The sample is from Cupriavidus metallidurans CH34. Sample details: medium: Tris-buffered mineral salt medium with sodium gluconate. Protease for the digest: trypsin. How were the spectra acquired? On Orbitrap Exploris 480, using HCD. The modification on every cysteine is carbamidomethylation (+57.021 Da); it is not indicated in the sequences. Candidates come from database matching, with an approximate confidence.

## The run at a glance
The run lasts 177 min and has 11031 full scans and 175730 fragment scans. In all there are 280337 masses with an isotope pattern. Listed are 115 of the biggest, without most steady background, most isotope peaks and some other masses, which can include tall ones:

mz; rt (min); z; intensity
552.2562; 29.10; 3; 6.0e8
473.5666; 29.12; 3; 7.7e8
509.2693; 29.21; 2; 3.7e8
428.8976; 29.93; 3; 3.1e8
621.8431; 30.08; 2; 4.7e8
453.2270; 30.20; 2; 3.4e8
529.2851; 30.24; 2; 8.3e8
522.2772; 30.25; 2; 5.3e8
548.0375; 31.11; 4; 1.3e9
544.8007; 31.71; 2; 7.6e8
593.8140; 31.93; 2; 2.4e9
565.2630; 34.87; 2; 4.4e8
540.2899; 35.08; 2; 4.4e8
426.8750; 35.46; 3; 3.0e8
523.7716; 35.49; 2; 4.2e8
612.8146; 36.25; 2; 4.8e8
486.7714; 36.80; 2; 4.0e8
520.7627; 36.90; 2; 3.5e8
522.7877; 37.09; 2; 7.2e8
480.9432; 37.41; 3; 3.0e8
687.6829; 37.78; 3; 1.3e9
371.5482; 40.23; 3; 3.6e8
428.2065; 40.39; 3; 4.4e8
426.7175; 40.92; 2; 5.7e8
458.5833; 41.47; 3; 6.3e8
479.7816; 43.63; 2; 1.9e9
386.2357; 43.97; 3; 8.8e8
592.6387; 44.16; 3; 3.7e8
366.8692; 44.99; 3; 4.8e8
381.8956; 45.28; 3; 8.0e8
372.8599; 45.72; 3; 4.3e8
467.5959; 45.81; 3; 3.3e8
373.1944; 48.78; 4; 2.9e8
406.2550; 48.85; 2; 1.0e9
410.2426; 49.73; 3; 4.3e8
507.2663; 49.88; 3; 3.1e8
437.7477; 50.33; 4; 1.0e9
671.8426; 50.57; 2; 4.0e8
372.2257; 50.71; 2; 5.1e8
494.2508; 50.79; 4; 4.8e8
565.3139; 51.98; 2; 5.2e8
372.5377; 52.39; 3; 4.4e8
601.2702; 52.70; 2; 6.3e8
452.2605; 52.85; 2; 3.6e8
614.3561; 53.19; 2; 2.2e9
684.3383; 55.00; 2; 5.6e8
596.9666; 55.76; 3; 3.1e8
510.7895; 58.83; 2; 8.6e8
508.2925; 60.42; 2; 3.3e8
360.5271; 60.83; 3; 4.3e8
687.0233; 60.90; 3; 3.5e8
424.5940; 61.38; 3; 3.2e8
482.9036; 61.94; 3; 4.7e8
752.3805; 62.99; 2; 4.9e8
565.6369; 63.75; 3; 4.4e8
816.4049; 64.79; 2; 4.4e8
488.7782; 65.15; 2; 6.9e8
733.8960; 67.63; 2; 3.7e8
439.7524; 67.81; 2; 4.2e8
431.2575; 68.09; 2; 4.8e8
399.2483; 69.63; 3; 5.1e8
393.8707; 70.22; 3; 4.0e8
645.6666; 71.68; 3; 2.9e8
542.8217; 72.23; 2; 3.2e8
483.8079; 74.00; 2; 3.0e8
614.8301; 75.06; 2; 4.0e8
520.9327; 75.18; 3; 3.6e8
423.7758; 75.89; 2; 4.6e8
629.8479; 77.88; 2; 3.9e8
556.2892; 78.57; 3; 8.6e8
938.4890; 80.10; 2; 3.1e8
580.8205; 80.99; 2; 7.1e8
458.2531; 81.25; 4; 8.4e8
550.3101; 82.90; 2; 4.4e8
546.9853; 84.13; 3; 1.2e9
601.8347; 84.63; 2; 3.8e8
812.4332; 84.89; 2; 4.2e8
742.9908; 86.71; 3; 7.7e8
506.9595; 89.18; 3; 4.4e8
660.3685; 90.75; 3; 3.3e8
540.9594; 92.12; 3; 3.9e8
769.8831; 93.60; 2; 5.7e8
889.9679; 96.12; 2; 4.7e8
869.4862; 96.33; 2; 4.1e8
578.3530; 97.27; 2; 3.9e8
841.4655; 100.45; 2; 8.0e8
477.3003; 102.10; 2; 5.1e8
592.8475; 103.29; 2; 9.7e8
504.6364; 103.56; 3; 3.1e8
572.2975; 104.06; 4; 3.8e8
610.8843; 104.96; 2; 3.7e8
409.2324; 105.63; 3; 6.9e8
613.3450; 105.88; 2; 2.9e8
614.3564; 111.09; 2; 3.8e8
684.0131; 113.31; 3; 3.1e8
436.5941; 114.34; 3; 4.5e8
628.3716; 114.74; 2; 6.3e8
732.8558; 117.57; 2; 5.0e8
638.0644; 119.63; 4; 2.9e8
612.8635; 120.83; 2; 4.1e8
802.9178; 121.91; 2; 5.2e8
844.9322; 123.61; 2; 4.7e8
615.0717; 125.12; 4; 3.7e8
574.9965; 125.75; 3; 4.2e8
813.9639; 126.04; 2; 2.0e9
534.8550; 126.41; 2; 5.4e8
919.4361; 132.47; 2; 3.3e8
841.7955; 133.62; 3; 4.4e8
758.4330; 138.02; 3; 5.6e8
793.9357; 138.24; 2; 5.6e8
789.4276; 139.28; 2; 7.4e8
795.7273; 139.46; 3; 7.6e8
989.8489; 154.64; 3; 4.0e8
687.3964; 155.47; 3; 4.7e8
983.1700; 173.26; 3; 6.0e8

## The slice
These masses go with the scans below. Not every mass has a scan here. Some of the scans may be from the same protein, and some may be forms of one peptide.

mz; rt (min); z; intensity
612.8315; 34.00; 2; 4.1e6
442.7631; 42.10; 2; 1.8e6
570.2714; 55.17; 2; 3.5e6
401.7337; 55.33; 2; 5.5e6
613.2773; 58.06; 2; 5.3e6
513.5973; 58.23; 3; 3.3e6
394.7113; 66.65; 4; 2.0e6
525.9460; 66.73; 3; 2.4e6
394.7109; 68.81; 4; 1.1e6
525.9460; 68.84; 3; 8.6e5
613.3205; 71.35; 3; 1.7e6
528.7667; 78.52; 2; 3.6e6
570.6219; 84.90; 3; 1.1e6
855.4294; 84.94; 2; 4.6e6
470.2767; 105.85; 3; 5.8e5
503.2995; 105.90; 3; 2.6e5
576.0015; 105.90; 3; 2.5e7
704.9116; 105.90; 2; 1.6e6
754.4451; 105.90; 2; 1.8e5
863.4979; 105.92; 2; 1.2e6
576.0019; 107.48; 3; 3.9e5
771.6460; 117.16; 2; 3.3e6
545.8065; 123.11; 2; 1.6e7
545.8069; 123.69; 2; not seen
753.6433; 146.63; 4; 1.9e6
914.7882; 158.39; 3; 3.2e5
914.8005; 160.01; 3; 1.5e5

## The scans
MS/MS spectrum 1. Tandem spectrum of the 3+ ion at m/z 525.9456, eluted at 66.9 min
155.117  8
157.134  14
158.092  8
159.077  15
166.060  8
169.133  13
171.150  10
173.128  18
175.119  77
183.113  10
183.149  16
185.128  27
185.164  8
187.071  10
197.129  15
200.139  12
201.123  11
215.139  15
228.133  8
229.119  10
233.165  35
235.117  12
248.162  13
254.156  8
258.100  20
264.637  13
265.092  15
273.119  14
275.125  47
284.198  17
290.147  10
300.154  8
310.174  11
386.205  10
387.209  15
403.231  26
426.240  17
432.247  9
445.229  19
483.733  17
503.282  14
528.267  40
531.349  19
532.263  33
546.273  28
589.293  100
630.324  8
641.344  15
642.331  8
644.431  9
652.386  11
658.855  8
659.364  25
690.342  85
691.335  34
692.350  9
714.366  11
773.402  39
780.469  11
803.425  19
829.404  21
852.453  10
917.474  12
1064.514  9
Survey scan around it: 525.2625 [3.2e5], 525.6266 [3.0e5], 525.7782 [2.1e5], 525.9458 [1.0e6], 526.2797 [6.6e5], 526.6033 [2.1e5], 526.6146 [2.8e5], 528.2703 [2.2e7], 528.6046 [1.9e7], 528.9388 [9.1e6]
First choice: HHGLTLNLTGEIDR
Match confidence: very strong, 99%
Annotated peaks:
| m/z | ion |
|---|---|
| 589.293 | y5+ |
| 690.342 | y6+ |
| 175.119 | y1+ |
| 275.125 | b2+ |
| 528.267 | b5-H2O+ |
| 773.402 | b7+ |
| 532.263 | y4+ |
| 546.273 | b5+ |
| 403.231 | y3+ |
| 659.364 | b6+ |
| 445.229 | b4+ |
| 803.425 | y7+ |
| 215.139 | internal-LT |
| 197.129 | internal-LT-H2O |
| 159.077 | internal-TG |
| 641.344 | b6-H2O+ |
| 387.209 | b7++ |
| 273.119 | y2-NH3+ |
| 264.637 | b5-H2O++ |
| 200.139 | internal-LN-CO |
| 917.474 | y8+ |
| 201.123 | internal-ID-CO |
| 187.071 | internal-GE |
| 229.119 | internal-ID |
| 290.147 | y2+ |
| 386.205 | y3-NH3+ |
| 692.350 | b13-H2O++ |
| 300.154 | internal-GEI |
| 228.133 | internal-LN |
| 158.092 | y1-NH3+ |

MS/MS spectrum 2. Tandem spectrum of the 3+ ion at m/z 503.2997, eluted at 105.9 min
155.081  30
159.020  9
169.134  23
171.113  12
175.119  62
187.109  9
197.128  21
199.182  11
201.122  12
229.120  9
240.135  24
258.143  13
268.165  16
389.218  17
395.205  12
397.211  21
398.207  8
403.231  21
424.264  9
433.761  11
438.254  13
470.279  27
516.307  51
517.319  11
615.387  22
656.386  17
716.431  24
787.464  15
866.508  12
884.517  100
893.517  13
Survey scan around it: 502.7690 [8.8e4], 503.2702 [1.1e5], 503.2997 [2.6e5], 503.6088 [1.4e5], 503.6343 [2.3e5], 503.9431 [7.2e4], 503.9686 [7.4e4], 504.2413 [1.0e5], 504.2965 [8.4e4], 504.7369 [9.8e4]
First choice: VPGLEKPATVLIDR
Match confidence: very strong, 99%
Annotated peaks:
| m/z | ion |
|---|---|
| 884.517 | y8+ |
| 175.119 | y1+ |
| 516.307 | y4+ |
| 155.081 | internal-PG |
| 470.279 | y13+++ |
| 240.135 | internal-EK-H2O |
| 716.431 | y6+ |
| 169.134 | a2+ |
| 615.387 | y5+ |
| 403.231 | y3+ |
| 397.211 | internal-PGLE |
| 197.128 | b2+ |
| 656.386 | y12++ |
| 268.165 | internal-PGL |
| 787.464 | y7+ |
| 893.517 | b9+ |
| 258.143 | internal-EK |
| 438.254 | b9-H2O++ |
| 866.508 | y8-H2O+ |
| 201.122 | internal-TV |
| 171.113 | internal-GL |
| 433.761 | y8-H2O++ |
| 229.120 | internal-ID |

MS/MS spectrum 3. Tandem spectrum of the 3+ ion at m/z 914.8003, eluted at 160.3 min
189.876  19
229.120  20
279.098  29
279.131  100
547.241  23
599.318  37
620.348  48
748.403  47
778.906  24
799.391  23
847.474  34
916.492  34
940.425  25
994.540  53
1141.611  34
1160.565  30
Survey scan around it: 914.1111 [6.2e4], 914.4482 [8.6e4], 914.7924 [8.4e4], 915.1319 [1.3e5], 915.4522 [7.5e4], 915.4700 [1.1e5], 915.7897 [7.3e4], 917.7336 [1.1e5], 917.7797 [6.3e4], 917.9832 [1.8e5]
First choice: WGVPHIYANTLYDAFFVQGFVAAR
Match confidence: weak, 60%
Annotated peaks:
| m/z | ion |
|---|---|
| 994.540 | y9+ |
| 620.348 | y6+ |
| 748.403 | y7+ |
| 1141.611 | y10+ |
| 847.474 | y8+ |

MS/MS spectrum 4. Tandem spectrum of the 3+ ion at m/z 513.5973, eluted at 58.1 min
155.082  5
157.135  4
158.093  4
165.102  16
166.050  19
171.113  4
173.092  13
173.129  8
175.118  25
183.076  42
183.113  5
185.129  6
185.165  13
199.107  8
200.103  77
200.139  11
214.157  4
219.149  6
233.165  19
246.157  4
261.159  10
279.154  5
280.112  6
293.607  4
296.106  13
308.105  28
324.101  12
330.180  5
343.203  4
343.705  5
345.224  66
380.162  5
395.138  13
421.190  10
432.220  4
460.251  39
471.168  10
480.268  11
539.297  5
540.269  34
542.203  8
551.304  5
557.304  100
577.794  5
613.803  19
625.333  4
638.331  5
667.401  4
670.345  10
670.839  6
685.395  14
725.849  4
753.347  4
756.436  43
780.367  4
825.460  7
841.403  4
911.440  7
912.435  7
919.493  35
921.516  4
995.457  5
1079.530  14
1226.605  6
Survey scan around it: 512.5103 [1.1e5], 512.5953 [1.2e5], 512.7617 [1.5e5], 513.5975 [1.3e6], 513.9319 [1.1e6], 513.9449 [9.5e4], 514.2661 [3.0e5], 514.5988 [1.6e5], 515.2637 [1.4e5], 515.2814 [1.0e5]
First choice: AQIFCYAKPN(deam)AVR
Match confidence: very strong, 99%
Annotated peaks:
| m/z | ion |
|---|---|
| 557.304 | y5+ |
| 200.103 | b2+ |
| 345.224 | y3+ |
| 756.436 | y7+ |
| 183.076 | b2-NH3+ |
| 460.251 | b4+ |
| 919.493 | y8+ |
| 540.269 | b9++ |
| 308.105 | internal-FC |
| 175.118 | y1+ |
| 613.803 | y10++ |
| 233.165 | internal-IF-CO |
| 685.395 | y6+ |
| 1079.530 | b9+ |
| 296.106 | internal-CY-CO |
| 395.138 | internal-CYA |
| 324.101 | internal-CY |
| 200.139 | internal-AK |
| 421.190 | internal-IFC |
| 471.168 | internal-FCY |
| 670.345 | y11++ |
| 261.159 | internal-IF |
| 542.203 | internal-FCYA |
| 280.112 | internal-FC-CO |
| 1226.605 | y10+ |
| 279.154 | y5++ |
| 343.203 | y6++ |
| 158.093 | y1-NH3+ |
| 725.849 | y12-NH3++ |
| 171.113 | internal-AV |

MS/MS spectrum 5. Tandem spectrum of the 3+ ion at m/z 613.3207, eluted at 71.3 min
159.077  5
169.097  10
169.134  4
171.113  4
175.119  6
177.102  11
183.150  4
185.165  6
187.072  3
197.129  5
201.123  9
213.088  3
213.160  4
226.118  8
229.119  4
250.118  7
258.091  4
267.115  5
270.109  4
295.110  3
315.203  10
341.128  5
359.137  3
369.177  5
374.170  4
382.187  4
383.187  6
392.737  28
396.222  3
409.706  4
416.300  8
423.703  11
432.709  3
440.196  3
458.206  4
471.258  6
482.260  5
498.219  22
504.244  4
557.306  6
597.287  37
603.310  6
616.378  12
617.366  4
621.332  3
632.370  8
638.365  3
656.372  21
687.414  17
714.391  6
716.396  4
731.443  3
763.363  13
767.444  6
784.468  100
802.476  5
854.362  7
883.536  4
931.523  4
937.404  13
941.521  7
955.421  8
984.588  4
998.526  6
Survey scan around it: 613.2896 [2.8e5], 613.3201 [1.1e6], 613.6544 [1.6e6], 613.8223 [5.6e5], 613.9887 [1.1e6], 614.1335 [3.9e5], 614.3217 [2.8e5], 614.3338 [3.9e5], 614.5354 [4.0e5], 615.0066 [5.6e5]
First choice: VPDGLDPCTVPAAELRK
Match confidence: very strong, 98%
Annotated peaks:
| m/z | ion |
|---|---|
| 784.468 | y7+ |
| 597.287 | b6+ |
| 392.737 | y7++ |
| 498.219 | internal-PDGLD |
| 687.414 | y6+ |
| 937.404 | b9-H2O+ |
| 616.378 | y5+ |
| 169.097 | internal-PA |
| 201.123 | internal-TV |
| 955.421 | b9+ |
| 416.300 | y3+ |
| 767.444 | y7-NH3+ |
| 369.177 | b4+ |
| 341.128 | internal-PCT-H2O |
| 197.129 | b2+ |
| 482.260 | b5+ |
| 883.536 | y8+ |
| 169.134 | a2+ |
| 229.119 | internal-LD |
| 258.091 | internal-PC |
| 270.109 | internal-PDG |
| 984.588 | y9+ |
| 458.206 | internal-PCTV |
| 171.113 | internal-GL |
| 359.137 | internal-PCT |
| 213.088 | internal-PD |
| 621.332 | y11++ |
| 638.365 | internal-PAAELR |

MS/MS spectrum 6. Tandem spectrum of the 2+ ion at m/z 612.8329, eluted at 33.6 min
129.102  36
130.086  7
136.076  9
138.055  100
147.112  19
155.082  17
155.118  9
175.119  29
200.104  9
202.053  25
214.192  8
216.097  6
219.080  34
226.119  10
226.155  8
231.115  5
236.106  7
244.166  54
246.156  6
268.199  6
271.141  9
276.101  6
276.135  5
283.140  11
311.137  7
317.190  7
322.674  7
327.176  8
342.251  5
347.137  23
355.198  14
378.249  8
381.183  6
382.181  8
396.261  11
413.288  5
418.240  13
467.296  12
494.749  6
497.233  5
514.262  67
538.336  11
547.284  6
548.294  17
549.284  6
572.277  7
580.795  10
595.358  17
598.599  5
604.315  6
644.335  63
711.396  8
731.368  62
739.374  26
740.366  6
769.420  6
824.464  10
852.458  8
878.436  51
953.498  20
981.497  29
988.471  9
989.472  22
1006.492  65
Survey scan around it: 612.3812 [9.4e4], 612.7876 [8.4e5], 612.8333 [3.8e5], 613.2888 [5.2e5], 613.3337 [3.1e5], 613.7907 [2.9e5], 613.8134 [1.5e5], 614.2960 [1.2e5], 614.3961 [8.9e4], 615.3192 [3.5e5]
First choice: RELDPQIEPK
Match confidence: very strong, 99%
Annotated peaks:
| m/z | ion |
|---|---|
| 514.262 | b4+ |
| 244.166 | y2+ |
| 129.102 | y1-H2O+ |
| 981.497 | b8+ |
| 739.374 | b6+ |
| 147.112 | y1+ |
| 355.198 | y3-H2O+ |
| 824.464 | a7+ |
| 226.155 | y2-H2O+ |
| 852.458 | b7+ |
| 130.086 | y1-NH3+ |
| 604.315 | p-NH3++ |
| 497.233 | b4-NH3+ |

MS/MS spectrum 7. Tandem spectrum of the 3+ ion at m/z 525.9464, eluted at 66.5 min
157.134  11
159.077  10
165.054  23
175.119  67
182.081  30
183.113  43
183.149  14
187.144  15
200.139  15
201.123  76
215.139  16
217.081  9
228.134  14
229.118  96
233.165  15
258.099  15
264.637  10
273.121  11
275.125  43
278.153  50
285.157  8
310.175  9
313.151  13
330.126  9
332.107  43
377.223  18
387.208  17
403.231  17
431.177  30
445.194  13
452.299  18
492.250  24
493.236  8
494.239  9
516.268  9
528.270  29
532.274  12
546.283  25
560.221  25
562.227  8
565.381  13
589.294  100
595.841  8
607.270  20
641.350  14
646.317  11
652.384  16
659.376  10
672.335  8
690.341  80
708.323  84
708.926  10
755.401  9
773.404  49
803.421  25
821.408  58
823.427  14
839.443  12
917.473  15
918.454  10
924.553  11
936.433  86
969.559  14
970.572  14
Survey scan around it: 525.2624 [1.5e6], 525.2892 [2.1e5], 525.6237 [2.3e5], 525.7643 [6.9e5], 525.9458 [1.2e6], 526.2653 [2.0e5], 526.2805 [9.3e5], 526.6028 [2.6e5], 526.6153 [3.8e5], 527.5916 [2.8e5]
Same precursor as scan 1 and at about the same time. Recurring here: scan 1's b7++, y1+, y3+, y4+, y5+, y6+, y7+ and y8+.
First choice: HHGLTLNLTGEIDR
Match confidence: very strong, 99%
Annotated peaks:
| m/z | ion |
|---|---|
| 589.294 | y5+ |
| 690.341 | y6+ |
| 175.119 | y1+ |
| 773.404 | b7+ |
| 275.125 | b2+ |
| 528.270 | b5-H2O+ |
| 546.283 | b5+ |
| 803.421 | y7+ |
| 403.231 | y3+ |
| 387.208 | b7++ |
| 917.473 | y8+ |
| 641.350 | b6-H2O+ |
| 532.274 | y4+ |
| 273.121 | y2-NH3+ |
| 264.637 | b5-H2O++ |
| 755.401 | b7-H2O+ |
| 672.335 | y6-H2O+ |
Apparently also in the isolation window: IDITDDVMK, 2+, precursor 525.26. Ions: b2+ 229.118, y2+ 278.153, y3+ 377.223, y4+ 492.250, y6+ 708.323, y7+ 821.408, y8+ 936.433

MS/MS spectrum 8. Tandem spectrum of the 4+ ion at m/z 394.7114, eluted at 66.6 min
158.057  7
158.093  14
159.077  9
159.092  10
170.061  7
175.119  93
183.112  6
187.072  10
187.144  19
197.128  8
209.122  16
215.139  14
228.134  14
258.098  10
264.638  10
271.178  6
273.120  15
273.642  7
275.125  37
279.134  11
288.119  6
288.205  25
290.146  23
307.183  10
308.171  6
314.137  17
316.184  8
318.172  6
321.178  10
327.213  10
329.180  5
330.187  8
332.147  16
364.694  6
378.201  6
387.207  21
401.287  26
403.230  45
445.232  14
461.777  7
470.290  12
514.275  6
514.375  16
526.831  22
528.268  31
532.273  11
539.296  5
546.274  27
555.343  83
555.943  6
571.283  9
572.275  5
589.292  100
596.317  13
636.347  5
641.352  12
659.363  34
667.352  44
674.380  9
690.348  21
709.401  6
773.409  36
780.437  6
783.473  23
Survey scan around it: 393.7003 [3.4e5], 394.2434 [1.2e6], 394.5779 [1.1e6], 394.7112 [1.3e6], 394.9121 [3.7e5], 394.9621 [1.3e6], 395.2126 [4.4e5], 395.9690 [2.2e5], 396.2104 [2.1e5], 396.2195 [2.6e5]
The same neutral mass as scan 7, at another charge and at about the same time. Shared peaks include scan 7's b5+, b7+, b7++, y1+, y3+, y4+, y5+ and y6+.
First choice: HHGLTLNLTGEIDR
Match confidence: very strong, 99%
Annotated peaks:
| m/z | ion |
|---|---|
| 589.292 | y5+ |
| 175.119 | y1+ |
| 403.230 | y3+ |
| 275.125 | b2+ |
| 773.409 | b7+ |
| 659.363 | b6+ |
| 528.268 | b5-H2O+ |
| 546.274 | b5+ |
| 290.146 | y2+ |
| 690.348 | y6+ |
| 387.207 | b7++ |
| 187.144 | internal-LT-CO |
| 314.137 | b3-H2O+ |
| 332.147 | b3+ |
| 273.120 | y2-NH3+ |
| 158.093 | y1-NH3+ |
| 215.139 | internal-LT |
| 445.232 | b4+ |
| 228.134 | internal-LN |
| 641.352 | b6-H2O+ |
| 532.273 | y4+ |
| 187.072 | internal-GE |
| 321.178 | b6-H2O++ |
| 264.638 | b5-H2O++ |
| 159.077 | internal-TG |
| 571.283 | y5-H2O+ |
| 330.187 | b6++ |
| 197.128 | internal-LT-H2O |
| 273.642 | b5++ |
| 378.201 | b7-H2O++ |
| 308.171 | internal-HGL |
| 288.119 | internal-TGE |
| 514.275 | b10-NH3++ |
| 572.275 | y5-NH3+ |
| 329.180 | internal-TLN |

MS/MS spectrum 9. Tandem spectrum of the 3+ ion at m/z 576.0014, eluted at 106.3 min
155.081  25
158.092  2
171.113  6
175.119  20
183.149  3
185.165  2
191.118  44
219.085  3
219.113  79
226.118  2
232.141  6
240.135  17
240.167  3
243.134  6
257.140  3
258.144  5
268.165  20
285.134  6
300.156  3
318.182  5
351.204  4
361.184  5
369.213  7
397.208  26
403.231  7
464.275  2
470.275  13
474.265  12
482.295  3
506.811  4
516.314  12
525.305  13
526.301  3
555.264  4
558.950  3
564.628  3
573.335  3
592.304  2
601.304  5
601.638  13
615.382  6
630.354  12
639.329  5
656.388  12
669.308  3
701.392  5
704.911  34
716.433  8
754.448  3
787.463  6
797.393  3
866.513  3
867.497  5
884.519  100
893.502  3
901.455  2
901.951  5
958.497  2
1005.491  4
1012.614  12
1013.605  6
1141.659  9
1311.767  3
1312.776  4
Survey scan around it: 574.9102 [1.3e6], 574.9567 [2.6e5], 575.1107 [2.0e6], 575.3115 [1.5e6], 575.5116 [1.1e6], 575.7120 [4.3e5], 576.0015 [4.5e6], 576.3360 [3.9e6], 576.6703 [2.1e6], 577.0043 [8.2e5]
Compared with scan 2, the neutral mass is about 218.11 Da heavier. The two peak together, so the shorter may have broken off the longer in the ion source. The peaks in common include scan 2's y3+, y4+, y5+, y6+, y7+, y8+, y12++ and y13+++.
First choice: FAVPGLEKPATVLIDR
Match confidence: very strong, 99%
Annotated peaks:
| m/z | ion |
|---|---|
| 884.519 | y8+ |
| 219.113 | b2+ |
| 191.118 | a2+ |
| 704.911 | y13++ |
| 397.208 | internal-PGLE |
| 155.081 | internal-PG |
| 268.165 | internal-AVP |
| 175.119 | y1+ |
| 240.135 | internal-EK-H2O |
| 525.305 | internal-PGLEK |
| 470.275 | y13+++ |
| 656.388 | y12++ |
| 516.314 | y4+ |
| 1012.614 | y9+ |
| 1141.659 | y10+ |
| 716.433 | y6+ |
| 403.231 | y3+ |
| 369.213 | internal-PATV |
| 615.382 | y5+ |
| 243.134 | internal-LE |
| 787.463 | y7+ |
| 171.113 | internal-AV |
| 258.144 | internal-EK |
| 867.497 | y8-NH3+ |
| 318.182 | b3+ |
| 506.811 | y9++ |
| 1312.776 | y12+ 13C |
| 482.295 | internal-PATVL |
| 866.513 | y8-H2O+ |
| 1311.767 | y12+ |
| 754.448 | y14++ |
| 300.156 | internal-GLE |
| 158.092 | y1-NH3+ |
Apparently also in the isolation window: HFAQANKPIAAVCHGAQLLAAAGVLEGR, 5+, precursor 574.91. Ions: y2+ 232.141, b2+ 285.134, y3+ 361.184, y4+ 474.265, b5+ 555.264, y5+ 573.335, y6+ 630.354, b6+ 669.308, y7+ 701.392

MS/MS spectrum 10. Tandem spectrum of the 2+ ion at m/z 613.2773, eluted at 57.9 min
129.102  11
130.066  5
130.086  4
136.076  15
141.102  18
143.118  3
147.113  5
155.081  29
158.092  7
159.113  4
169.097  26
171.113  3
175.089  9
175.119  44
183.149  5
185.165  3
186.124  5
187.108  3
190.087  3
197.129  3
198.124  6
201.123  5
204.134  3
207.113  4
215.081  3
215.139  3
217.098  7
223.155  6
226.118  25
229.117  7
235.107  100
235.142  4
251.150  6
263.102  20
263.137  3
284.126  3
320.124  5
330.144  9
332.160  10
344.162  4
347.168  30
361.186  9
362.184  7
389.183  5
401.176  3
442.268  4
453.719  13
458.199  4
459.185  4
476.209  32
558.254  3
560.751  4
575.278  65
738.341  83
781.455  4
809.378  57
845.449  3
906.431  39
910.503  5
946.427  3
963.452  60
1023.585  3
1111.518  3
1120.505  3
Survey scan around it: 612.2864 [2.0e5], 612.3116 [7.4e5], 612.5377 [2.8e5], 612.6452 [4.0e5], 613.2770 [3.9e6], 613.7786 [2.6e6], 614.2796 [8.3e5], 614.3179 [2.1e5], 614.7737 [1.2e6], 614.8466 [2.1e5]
First choice: DFGPAYVEGDR
Match confidence: very strong, 99%
Annotated peaks:
| m/z | ion |
|---|---|
| 235.107 | a2+ |
| 738.341 | y6+ |
| 575.278 | y5+ |
| 963.452 | y9+ |
| 809.378 | y7+ |
| 175.119 | y1+ |
| 906.431 | y8+ |
| 476.209 | y4+ |
| 347.168 | y3+ |
| 155.081 | internal-GP |
| 169.097 | internal-PA |
| 226.118 | internal-GPA |
| 263.102 | b2+ |
| 141.102 | internal-PA-CO |
| 136.076 | imm. Y |
| 453.719 | y8++ |
| 332.160 | internal-PAY |
| 330.144 | y3-NH3+ |
| 229.117 | internal-VE |
| 158.092 | y1-NH3+ |
| 201.123 | internal-VE-CO |
| 320.124 | b3+ |
| 389.183 | internal-GPAY |
| 459.185 | y4-NH3+ |
| 235.142 | internal-YV-CO |
| 458.199 | y4-H2O+ |
| 558.254 | y5-NH3+ |
| 946.427 | y9-NH3+ |
| 263.137 | internal-YV |

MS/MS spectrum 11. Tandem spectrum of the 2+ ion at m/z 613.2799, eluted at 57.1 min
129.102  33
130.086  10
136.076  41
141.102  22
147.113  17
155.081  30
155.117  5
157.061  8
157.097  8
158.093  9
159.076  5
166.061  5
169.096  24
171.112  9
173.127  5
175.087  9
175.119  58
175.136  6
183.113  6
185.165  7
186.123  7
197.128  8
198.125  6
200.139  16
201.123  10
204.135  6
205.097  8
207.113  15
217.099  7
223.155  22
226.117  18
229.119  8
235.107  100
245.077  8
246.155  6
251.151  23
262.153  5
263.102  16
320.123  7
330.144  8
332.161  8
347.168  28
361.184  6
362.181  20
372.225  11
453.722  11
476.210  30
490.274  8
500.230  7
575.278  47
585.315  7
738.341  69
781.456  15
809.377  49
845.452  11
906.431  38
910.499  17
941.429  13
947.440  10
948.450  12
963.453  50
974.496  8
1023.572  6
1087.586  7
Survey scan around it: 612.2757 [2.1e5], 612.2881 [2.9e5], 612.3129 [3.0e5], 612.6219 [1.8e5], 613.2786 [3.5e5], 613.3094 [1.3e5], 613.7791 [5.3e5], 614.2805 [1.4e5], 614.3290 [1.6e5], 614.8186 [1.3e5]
Same precursor as scan 10. The peaks in common include scan 10's y3+, y4+, y5+, y6+, y7+, y8+, y8++ and y9+.
First choice: DFGPAYVEGDR
Match confidence: very strong, 99%
Annotated peaks:
| m/z | ion |
|---|---|
| 235.107 | a2+ |
| 738.341 | y6+ |
| 175.119 | y1+ |
| 963.453 | y9+ |
| 809.377 | y7+ |
| 575.278 | y5+ |
| 136.076 | imm. Y |
| 906.431 | y8+ |
| 155.081 | internal-GP |
| 476.210 | y4+ |
| 347.168 | y3+ |
| 169.096 | internal-PA |
| 141.102 | internal-PA-CO |
| 226.117 | internal-GPA |
| 263.102 | b2+ |
| 453.722 | y8++ |
| 201.123 | internal-VE-CO |
| 158.093 | y1-NH3+ |
| 330.144 | y3-NH3+ |
| 229.119 | internal-VE |
| 332.161 | internal-PAY |
| 205.097 | internal-FG |
| 320.123 | b3+ |

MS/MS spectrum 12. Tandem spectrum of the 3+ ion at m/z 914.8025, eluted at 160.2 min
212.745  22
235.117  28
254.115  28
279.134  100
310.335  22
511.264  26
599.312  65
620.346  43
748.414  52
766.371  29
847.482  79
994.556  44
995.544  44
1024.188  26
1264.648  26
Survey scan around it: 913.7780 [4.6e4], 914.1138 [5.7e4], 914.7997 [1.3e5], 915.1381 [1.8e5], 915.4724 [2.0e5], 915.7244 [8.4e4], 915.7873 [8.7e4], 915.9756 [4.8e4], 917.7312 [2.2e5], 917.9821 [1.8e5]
First choice: WGVPHIYANTLYDAFFVQGFVAAR
Match confidence: weak, 60%
Annotated peaks:
| m/z | ion |
|---|---|
| 847.482 | y8+ |
| 748.414 | y7+ |
| 994.556 | y9+ |
| 620.346 | y6+ |
| 511.264 | internal-PHIY |

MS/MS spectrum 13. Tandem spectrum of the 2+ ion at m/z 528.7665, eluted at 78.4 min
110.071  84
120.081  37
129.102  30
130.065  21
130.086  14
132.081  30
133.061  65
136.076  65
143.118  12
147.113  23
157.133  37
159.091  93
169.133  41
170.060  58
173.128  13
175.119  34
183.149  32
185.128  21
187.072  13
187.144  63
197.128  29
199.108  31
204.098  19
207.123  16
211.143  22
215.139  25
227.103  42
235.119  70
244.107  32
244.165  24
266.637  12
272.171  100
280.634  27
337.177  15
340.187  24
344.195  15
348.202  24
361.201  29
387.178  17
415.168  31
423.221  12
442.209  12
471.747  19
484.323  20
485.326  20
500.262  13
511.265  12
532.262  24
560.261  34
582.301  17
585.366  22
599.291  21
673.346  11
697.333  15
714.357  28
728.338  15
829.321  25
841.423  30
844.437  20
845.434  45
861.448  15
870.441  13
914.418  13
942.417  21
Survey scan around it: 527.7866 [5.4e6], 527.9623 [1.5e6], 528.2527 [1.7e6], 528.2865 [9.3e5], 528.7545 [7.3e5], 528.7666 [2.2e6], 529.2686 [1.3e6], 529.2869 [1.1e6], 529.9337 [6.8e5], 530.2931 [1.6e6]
First choice: WGVPHIYAN
Match confidence: strong, 85%
Annotated peaks:
| m/z | ion |
|---|---|
| 159.091 | imm. W |
| 110.071 | imm. H |
| 136.076 | imm. Y |
| 133.061 | y1+ |
| 244.107 | b2+ |
| 714.357 | y6+ |
| 348.202 | internal-PHI |
| 204.098 | y2+ |
| 582.301 | internal-PHIYA |
| 697.333 | y6-NH3+ |
| 187.072 | y2-NH3+ |
| 870.441 | y8+ |
| 511.265 | internal-PHIY |

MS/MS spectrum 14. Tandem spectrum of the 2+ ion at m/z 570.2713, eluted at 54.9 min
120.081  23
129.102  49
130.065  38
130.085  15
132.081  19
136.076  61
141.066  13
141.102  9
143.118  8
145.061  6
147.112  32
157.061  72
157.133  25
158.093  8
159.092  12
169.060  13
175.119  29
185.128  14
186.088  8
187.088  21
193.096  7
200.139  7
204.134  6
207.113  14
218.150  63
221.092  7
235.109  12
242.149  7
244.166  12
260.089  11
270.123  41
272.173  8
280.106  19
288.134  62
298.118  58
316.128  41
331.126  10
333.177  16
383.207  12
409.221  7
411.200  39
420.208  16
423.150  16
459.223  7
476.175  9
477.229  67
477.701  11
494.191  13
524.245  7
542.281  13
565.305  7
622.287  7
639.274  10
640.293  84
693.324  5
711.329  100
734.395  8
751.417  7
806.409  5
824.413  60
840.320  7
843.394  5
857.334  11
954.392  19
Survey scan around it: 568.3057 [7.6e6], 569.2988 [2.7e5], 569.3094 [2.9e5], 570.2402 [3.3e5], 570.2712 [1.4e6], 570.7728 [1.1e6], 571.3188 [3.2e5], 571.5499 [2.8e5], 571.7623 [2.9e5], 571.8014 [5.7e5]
First choice: EWLAYGSDAK
Match confidence: very strong, 99%
Annotated peaks:
| m/z | ion |
|---|---|
| 711.329 | y7+ |
| 640.293 | y6+ |
| 477.229 | y5+ |
| 218.150 | y2+ |
| 288.134 | a2+ |
| 136.076 | imm. Y |
| 824.413 | y8+ |
| 298.118 | b2-H2O+ |
| 129.102 | y1-H2O+ |
| 316.128 | b2+ |
| 411.200 | b3-H2O+ |
| 147.112 | y1+ |
| 157.133 | internal-LA-CO |
| 420.208 | y4+ |
| 333.177 | y3+ |
| 423.150 | internal-YGSD |
| 130.085 | y1-NH3+ |
| 185.128 | internal-LA |
| 207.113 | internal-AY-CO |
| 235.109 | internal-AY |
| 159.092 | imm. W |
| 260.089 | internal-GSD |
| 331.126 | internal-GSDA |
| 200.139 | y2-H2O+ |
| 622.287 | y6-H2O+ |
| 193.096 | internal-YG-CO |
| 459.223 | y5-H2O+ |
| 221.092 | internal-YG |
| 145.061 | internal-GS |
| 693.324 | y7-H2O+ |
| 806.409 | y8-H2O+ |

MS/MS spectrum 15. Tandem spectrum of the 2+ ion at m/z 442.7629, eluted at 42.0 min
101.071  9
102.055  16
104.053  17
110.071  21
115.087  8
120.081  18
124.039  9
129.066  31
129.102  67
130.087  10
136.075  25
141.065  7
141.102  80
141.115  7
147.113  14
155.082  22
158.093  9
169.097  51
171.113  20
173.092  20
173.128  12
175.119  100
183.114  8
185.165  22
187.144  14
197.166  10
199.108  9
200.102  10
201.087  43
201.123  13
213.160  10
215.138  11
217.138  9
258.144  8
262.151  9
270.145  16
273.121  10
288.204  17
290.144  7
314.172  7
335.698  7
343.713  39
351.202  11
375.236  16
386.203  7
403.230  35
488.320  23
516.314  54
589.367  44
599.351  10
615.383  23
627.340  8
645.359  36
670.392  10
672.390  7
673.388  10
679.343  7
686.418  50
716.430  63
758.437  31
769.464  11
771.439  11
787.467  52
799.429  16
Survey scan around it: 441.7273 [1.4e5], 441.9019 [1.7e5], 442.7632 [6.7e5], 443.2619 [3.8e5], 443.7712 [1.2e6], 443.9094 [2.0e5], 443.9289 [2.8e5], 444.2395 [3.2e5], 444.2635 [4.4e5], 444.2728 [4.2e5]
Relative to scan 2, this peptide measures about 623.37 Da lighter. The peaks in common include scan 2's y1+, y3+, y4+, y5+, y6+ and y7+. Shifted by that mass: scan 2's b9+ to 270.145 (b3+ here).
First choice: PATVLIDR
Match confidence: very strong, 99%
Annotated peaks:
| m/z | ion |
|---|---|
| 175.119 | y1+ |
| 141.102 | a2+ |
| 716.430 | y6+ |
| 516.314 | y4+ |
| 787.467 | y7+ |
| 169.097 | b2+ |
| 403.230 | y3+ |
| 615.383 | y5+ |
| 270.145 | b3+ |
| 769.464 | y7-H2O+ |
| 351.202 | b4-H2O+ |
| 273.121 | y2-NH3+ |
| 158.093 | y1-NH3+ |
| 386.203 | y3-NH3+ |
| 290.144 | y2+ |

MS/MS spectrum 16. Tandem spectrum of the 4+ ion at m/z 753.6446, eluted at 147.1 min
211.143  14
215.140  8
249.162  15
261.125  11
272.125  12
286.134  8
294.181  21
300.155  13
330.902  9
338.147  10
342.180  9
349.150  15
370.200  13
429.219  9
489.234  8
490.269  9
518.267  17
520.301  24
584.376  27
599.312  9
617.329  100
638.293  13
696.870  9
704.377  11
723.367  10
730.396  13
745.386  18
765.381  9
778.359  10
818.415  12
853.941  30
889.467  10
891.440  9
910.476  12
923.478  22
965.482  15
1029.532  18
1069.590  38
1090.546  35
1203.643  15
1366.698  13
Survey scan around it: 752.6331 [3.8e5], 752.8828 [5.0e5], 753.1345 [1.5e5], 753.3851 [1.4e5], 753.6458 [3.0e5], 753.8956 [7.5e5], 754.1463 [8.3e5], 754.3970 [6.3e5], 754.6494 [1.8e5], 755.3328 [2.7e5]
First choice: VAEAFVAGVNAYIAQTEAHPELLPPEFK
Match confidence: strong, 90%
Annotated peaks:
| m/z | ion |
|---|---|
| 617.329 | b6+ |
| 1069.590 | y9+ |
| 853.941 | y15++ |
| 294.181 | y2+ |
| 1029.532 | b11+ |
| 745.386 | b8+ |
| 349.150 | internal-NAY |
| 211.143 | internal-LP |
| 300.155 | b3+ |
| 910.476 | y16++ |
| 818.415 | y14++ |
| 272.125 | internal-AEA |
| 723.367 | y19+++ |
| 338.147 | internal-EAH |
| 599.312 | b6-H2O+ |

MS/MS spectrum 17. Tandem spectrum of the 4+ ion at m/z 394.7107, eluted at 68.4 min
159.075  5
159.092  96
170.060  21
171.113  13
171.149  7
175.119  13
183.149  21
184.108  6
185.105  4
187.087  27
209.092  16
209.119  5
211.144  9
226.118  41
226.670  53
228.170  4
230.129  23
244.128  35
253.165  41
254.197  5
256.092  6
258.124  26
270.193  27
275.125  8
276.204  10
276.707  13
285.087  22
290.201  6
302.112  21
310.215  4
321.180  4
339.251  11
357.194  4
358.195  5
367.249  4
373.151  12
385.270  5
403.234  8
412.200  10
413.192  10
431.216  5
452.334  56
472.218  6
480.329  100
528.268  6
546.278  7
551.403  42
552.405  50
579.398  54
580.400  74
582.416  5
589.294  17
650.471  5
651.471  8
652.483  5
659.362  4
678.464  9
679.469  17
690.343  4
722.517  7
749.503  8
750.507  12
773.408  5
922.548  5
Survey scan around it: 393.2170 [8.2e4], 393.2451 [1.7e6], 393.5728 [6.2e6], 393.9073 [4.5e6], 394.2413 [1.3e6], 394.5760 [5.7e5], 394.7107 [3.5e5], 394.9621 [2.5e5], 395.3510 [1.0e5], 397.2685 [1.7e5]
The same neutral mass as scan 1, in a different charge state. Shared peaks include that scan's b2+, b5+, b6+, b7+, y1+, y3+, y5+ and y6+.
First choice: HHGLTLNLTGEIDR
Match confidence: strong, 90%
Annotated peaks:
| m/z | ion |
|---|---|
| 258.124 | y4-NH3++ |
| 589.294 | y5+ |
| 175.119 | y1+ |
| 275.125 | b2+ |
| 403.234 | y3+ |
| 546.278 | b5+ |
| 528.268 | b5-H2O+ |
| 773.408 | b7+ |
| 690.343 | y6+ |
| 321.180 | b6-H2O++ |
| 659.362 | b6+ |

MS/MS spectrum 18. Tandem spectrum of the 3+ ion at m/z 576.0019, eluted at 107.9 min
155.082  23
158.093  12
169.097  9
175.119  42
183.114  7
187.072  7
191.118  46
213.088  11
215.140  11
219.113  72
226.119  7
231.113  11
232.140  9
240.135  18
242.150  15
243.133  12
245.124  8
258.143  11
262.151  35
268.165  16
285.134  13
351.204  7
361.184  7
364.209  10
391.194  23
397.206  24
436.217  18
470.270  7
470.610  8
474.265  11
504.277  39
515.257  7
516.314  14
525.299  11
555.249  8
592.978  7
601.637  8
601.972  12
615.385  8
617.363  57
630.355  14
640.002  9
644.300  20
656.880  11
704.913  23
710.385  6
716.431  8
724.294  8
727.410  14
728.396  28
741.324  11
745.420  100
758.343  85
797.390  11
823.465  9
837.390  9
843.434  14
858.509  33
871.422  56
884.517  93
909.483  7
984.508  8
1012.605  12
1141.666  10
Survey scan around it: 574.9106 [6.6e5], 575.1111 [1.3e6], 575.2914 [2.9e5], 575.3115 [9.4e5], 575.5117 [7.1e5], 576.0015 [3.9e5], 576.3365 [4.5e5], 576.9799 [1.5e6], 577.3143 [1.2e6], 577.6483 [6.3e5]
Same precursor as scan 9, but 2 min later. Shared peaks include that scan's y1+, y4+, y5+, y6+, y8+, y9+, y10+ and y13++.
First choice: FAVPGLEKPATVLIDR
Match confidence: very strong, 99%
Annotated peaks:
| m/z | ion |
|---|---|
| 884.517 | y8+ |
| 219.113 | b2+ |
| 191.118 | a2+ |
| 175.119 | y1+ |
| 397.206 | internal-PGLE |
| 704.913 | y13++ |
| 268.165 | internal-AVP |
| 516.314 | y4+ |
| 1012.605 | y9+ |
| 158.093 | y1-NH3+ |
| 1141.666 | y10+ |
| 716.431 | y6+ |
| 615.385 | y5+ |
| 470.270 | b9++ |

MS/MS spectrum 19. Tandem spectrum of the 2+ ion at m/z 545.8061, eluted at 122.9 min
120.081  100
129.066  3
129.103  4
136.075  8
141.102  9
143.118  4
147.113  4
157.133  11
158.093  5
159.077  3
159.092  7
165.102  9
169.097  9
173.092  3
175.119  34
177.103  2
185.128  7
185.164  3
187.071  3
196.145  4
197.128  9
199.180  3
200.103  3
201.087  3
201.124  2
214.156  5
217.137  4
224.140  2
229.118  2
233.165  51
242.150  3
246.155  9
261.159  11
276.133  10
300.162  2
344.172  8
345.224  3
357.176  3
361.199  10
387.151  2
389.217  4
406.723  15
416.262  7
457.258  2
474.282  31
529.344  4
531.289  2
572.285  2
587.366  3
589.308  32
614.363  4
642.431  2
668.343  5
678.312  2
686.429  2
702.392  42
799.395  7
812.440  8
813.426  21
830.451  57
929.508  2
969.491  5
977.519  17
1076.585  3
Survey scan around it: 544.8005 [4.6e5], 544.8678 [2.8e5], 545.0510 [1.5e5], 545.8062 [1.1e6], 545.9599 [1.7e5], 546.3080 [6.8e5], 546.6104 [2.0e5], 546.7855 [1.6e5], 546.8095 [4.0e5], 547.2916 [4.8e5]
First choice: LFQIDLWR
Match confidence: very strong, 99%
Annotated peaks:
| m/z | ion |
|---|---|
| 120.081 | imm. F |
| 830.451 | y6+ |
| 233.165 | a2+ |
| 702.392 | y5+ |
| 175.119 | y1+ |
| 589.308 | y4+ |
| 474.282 | y3+ |
| 813.426 | y6-NH3+ |
| 977.519 | y7+ |
| 406.723 | y6-H2O++ |
| 261.159 | b2+ |
| 276.133 | internal-FQ |
| 361.199 | y2+ |
| 344.172 | y2-NH3+ |
| 812.440 | y6-H2O+ |
| 159.092 | imm. W |
| 214.156 | internal-QI-CO |
| 158.093 | y1-NH3+ |
| 389.217 | b3+ |
| 357.176 | internal-QID |
| 242.150 | internal-QI |
| 457.258 | y3-NH3+ |
| 201.124 | internal-ID-CO |
| 229.118 | internal-ID |
| 572.285 | y4-NH3+ |

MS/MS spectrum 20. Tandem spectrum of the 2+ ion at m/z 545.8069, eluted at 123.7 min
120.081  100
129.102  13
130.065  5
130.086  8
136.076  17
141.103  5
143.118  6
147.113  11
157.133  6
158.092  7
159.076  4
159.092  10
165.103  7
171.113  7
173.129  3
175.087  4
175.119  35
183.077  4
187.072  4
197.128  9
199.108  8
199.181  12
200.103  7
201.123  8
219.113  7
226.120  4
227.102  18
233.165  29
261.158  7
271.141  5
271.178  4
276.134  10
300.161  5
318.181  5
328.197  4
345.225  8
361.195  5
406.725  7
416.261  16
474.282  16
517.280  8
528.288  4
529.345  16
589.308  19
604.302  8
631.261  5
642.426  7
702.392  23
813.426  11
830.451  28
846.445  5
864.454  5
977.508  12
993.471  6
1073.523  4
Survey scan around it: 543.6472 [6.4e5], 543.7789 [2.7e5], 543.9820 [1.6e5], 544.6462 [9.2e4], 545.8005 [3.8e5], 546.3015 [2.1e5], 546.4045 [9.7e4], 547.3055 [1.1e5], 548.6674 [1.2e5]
Same precursor as scan 19. The peaks in common include that scan's b2+, y1+, y2+, y3+, y4+, y5+, y6+ and y7+.
First choice: LFQIDLWR
Match confidence: very strong, 99%
Annotated peaks:
| m/z | ion |
|---|---|
| 120.081 | imm. F |
| 175.119 | y1+ |
| 233.165 | a2+ |
| 830.451 | y6+ |
| 702.392 | y5+ |
| 589.308 | y4+ |
| 474.282 | y3+ |
| 977.508 | y7+ |
| 813.426 | y6-NH3+ |
| 159.092 | imm. W |
| 276.134 | internal-FQ |
| 261.158 | b2+ |
| 406.725 | y6-H2O++ |
| 158.092 | y1-NH3+ |
| 361.195 | y2+ |

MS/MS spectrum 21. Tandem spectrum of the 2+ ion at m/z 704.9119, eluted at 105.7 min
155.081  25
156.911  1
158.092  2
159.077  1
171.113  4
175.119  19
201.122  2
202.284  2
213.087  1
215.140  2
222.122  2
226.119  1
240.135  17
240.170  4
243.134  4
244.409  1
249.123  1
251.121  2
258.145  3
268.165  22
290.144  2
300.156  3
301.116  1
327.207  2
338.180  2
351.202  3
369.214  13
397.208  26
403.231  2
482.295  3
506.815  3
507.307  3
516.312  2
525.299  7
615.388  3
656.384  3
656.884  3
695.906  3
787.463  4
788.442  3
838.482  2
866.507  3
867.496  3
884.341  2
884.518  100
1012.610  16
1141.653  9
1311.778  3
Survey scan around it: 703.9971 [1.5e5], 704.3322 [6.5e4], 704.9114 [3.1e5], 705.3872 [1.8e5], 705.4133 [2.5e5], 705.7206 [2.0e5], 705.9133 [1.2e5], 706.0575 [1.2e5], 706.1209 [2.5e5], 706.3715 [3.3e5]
Relative to scan 2, this peptide measures about 99.07 Da lighter. The two peak together, so the shorter may have broken off the longer in the ion source. Shared peaks include scan 2's y1+, y3+, y4+, y5+, y7+, y8+ and y12++.
First choice: PGLEKPATVLIDR
Match confidence: very strong, 99%
Annotated peaks:
| m/z | ion |
|---|---|
| 884.518 | y8+ |
| 397.208 | b4+ |
| 155.081 | b2+ |
| 268.165 | b3+ |
| 175.119 | y1+ |
| 240.135 | internal-EK-H2O |
| 1012.610 | y9+ |
| 369.214 | a4+ |
| 1141.653 | y10+ |
| 525.299 | b5+ |
| 787.463 | y7+ |
| 243.134 | internal-LE |
| 240.170 | a3+ |
| 171.113 | internal-GL |
| 695.906 | p-H2O++ |
| 506.815 | y9++ |
| 867.496 | y8-NH3+ |
| 866.507 | y8-H2O+ |
| 482.295 | internal-PATVL |
| 656.884 | y12++ 13C |
| 1311.778 | y12+ |
| 656.384 | y12++ |
| 300.156 | internal-GLE |
| 615.388 | y5+ |
| 258.145 | internal-EK |
| 403.231 | y3+ |
| 201.122 | internal-TV |
| 215.140 | internal-LE-CO |
| 290.144 | y2+ |
| 516.312 | y4+ |
| 158.092 | y1-NH3+ |

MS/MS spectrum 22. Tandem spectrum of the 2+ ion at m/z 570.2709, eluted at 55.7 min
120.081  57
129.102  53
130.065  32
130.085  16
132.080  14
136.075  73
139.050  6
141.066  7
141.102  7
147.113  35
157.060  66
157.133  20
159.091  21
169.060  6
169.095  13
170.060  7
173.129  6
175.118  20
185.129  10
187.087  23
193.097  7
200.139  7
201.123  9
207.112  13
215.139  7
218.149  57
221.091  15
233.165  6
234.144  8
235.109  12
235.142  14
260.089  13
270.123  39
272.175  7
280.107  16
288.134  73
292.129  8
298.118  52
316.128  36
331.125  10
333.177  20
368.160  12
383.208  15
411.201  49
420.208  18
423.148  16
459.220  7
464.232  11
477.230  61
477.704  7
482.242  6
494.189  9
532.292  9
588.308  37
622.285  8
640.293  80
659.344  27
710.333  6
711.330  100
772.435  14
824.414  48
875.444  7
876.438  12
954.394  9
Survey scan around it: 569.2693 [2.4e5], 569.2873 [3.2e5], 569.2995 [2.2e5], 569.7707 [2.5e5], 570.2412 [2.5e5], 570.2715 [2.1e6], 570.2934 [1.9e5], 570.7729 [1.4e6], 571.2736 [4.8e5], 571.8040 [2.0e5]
Same precursor as scan 14. The peaks in common include scan 14's y1+, y2+, y3+, y4+, y5+, y6+, y7+ and y8+.
First choice: EWLAYGSDAK
Match confidence: very strong, 99%
Annotated peaks:
| m/z | ion |
|---|---|
| 711.330 | y7+ |
| 640.293 | y6+ |
| 288.134 | a2+ |
| 136.075 | imm. Y |
| 477.230 | y5+ |
| 218.149 | y2+ |
| 129.102 | y1-H2O+ |
| 298.118 | b2-H2O+ |
| 411.201 | b3-H2O+ |
| 824.414 | y8+ |
| 316.128 | b2+ |
| 147.113 | y1+ |
| 159.091 | imm. W |
| 157.133 | internal-LA-CO |
| 333.177 | y3+ |
| 420.208 | y4+ |
| 130.085 | y1-NH3+ |
| 423.148 | internal-YGSD |
| 221.091 | internal-YG |
| 207.112 | internal-AY-CO |
| 260.089 | internal-GSD |
| 235.109 | internal-AY |
| 185.129 | internal-LA |
| 331.125 | internal-GSDA |
| 201.123 | y2-NH3+ |
| 292.129 | internal-AYG |
| 622.285 | y6-H2O+ |
| 200.139 | y2-H2O+ |
| 193.097 | internal-YG-CO |
| 459.220 | y5-H2O+ |
| 482.242 | b4-H2O+ |

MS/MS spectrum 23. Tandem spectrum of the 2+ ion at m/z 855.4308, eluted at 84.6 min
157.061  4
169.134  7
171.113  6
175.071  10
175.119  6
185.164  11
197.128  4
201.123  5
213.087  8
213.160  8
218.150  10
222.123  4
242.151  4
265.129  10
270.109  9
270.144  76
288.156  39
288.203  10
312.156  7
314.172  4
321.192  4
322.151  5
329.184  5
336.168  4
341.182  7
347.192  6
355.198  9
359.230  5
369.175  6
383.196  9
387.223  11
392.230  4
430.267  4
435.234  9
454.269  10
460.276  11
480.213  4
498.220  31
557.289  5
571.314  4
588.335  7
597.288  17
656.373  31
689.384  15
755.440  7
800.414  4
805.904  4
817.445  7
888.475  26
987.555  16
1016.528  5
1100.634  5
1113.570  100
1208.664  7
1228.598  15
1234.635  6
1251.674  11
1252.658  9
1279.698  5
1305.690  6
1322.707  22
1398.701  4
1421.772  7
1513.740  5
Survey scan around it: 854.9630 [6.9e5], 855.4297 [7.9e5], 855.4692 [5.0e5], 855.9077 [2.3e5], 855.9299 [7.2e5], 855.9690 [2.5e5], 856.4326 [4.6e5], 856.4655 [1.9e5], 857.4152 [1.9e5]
Relative to scan 5, the neutral mass is about 128.09 Da lighter. The peaks in common include that scan's b2+, b4+ and b6+. Moved by the same mass, divided by the ion's charge: that scan's y3+ to 288.203 (y2+ here), y7+ to 656.373 (y6+ here), y8+ to 755.440 (y7+ here), y11++ to 557.289 (y10++ here).
First choice: VPDGLDPCTVPAAELR
Match confidence: very strong, 99%
Annotated peaks:
| m/z | ion |
|---|---|
| 1113.570 | y10+ |
| 498.220 | internal-PDGLD |
| 656.373 | y6+ |
| 597.288 | b6+ |
| 1228.598 | y11+ |
| 288.203 | y2+ |
| 270.109 | internal-PDG |
| 169.134 | a2+ |
| 341.182 | a4+ |
| 755.440 | y7+ |
| 312.156 | b3+ |
| 175.119 | y1+ |
| 369.175 | b4+ |
| 557.289 | y10++ |
| 1513.740 | y14+ |
| 1016.528 | y9+ |
| 197.128 | b2+ |
| 1398.701 | y13+ |
| 314.172 | internal-AEL |

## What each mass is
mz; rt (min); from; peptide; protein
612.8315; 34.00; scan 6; RELDPQIEPK; Penicillin amidase (Peptidase S45) (Q1LBI2)
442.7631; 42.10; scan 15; PATVLIDR; Penicillin amidase (Peptidase S45) (Q1LBI2)
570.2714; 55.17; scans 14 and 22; EWLAYGSDAK; Penicillin amidase (Peptidase S45) (Q1LBI2)
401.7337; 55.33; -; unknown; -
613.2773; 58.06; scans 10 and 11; DFGPAYVEGDR; Penicillin amidase (Peptidase S45) (Q1LBI2)
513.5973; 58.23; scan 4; AQIFCYAKPN(deam)AVR; Penicillin amidase (Peptidase S45) (Q1LBI2)
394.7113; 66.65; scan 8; HHGLTLNLTGEIDR; Penicillin amidase (Peptidase S45) (Q1LBI2)
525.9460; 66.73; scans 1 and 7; HHGLTLNLTGEIDR; Penicillin amidase (Peptidase S45) (Q1LBI2)
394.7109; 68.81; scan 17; HHGLTLNLTGEIDR; Penicillin amidase (Peptidase S45) (Q1LBI2)
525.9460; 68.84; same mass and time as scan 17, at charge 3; HHGLTLNLTGEIDR; Penicillin amidase (Peptidase S45) (Q1LBI2)
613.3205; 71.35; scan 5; VPDGLDPCTVPAAELRK; Penicillin amidase (Peptidase S45) (Q1LBI2)
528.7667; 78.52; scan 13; WGVPHIYAN; Penicillin amidase (Peptidase S45) (Q1LBI2)
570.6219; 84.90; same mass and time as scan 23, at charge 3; VPDGLDPCTVPAAELR; Penicillin amidase (Peptidase S45) (Q1LBI2)
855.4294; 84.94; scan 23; VPDGLDPCTVPAAELR; Penicillin amidase (Peptidase S45) (Q1LBI2)
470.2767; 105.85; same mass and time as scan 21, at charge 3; PGLEKPATVLIDR; Penicillin amidase (Peptidase S45) (Q1LBI2)
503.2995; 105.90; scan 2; VPGLEKPATVLIDR; Penicillin amidase (Peptidase S45) (Q1LBI2)
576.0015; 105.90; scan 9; FAVPGLEKPATVLIDR; Penicillin amidase (Peptidase S45) (Q1LBI2)
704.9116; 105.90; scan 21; PGLEKPATVLIDR; Penicillin amidase (Peptidase S45) (Q1LBI2)
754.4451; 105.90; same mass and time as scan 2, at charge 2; VPGLEKPATVLIDR; Penicillin amidase (Peptidase S45) (Q1LBI2)
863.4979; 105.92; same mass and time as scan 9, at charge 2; FAVPGLEKPATVLIDR; Penicillin amidase (Peptidase S45) (Q1LBI2)
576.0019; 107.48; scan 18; FAVPGLEKPATVLIDR; Penicillin amidase (Peptidase S45) (Q1LBI2)
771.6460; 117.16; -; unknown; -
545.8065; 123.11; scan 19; LFQIDLWR; Penicillin amidase (Peptidase S45) (Q1LBI2)
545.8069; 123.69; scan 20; LFQIDLWR; Penicillin amidase (Peptidase S45) (Q1LBI2)
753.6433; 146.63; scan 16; VAEAFVAGVNAYIAQTEAHPELLPPEFK; Penicillin amidase (Peptidase S45) (Q1LBI2)
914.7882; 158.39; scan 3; WGVPHIYANTLYDAFFVQGFVAAR (uncertain); Penicillin amidase (Peptidase S45) (Q1LBI2), if the peptide is right
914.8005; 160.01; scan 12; WGVPHIYANTLYDAFFVQGFVAAR (uncertain); Penicillin amidase (Peptidase S45) (Q1LBI2), if the peptide is right

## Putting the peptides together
- Scans 1, 2, 4, 5, 6, 7, 8, 9, 10, 11, 13, 14, 15, 16, 17, 18, 19, 20, 21, 22 and 23: 14 peptides of Penicillin amidase (Peptidase S45) (Rmet_5635, Q1LBI2). These scans cover residues 34-58, 76-83, 93-103, 117-126, 128-155, 174-200 and 206-232 of its 812 residues. Scans 3 and 12 may belong here too.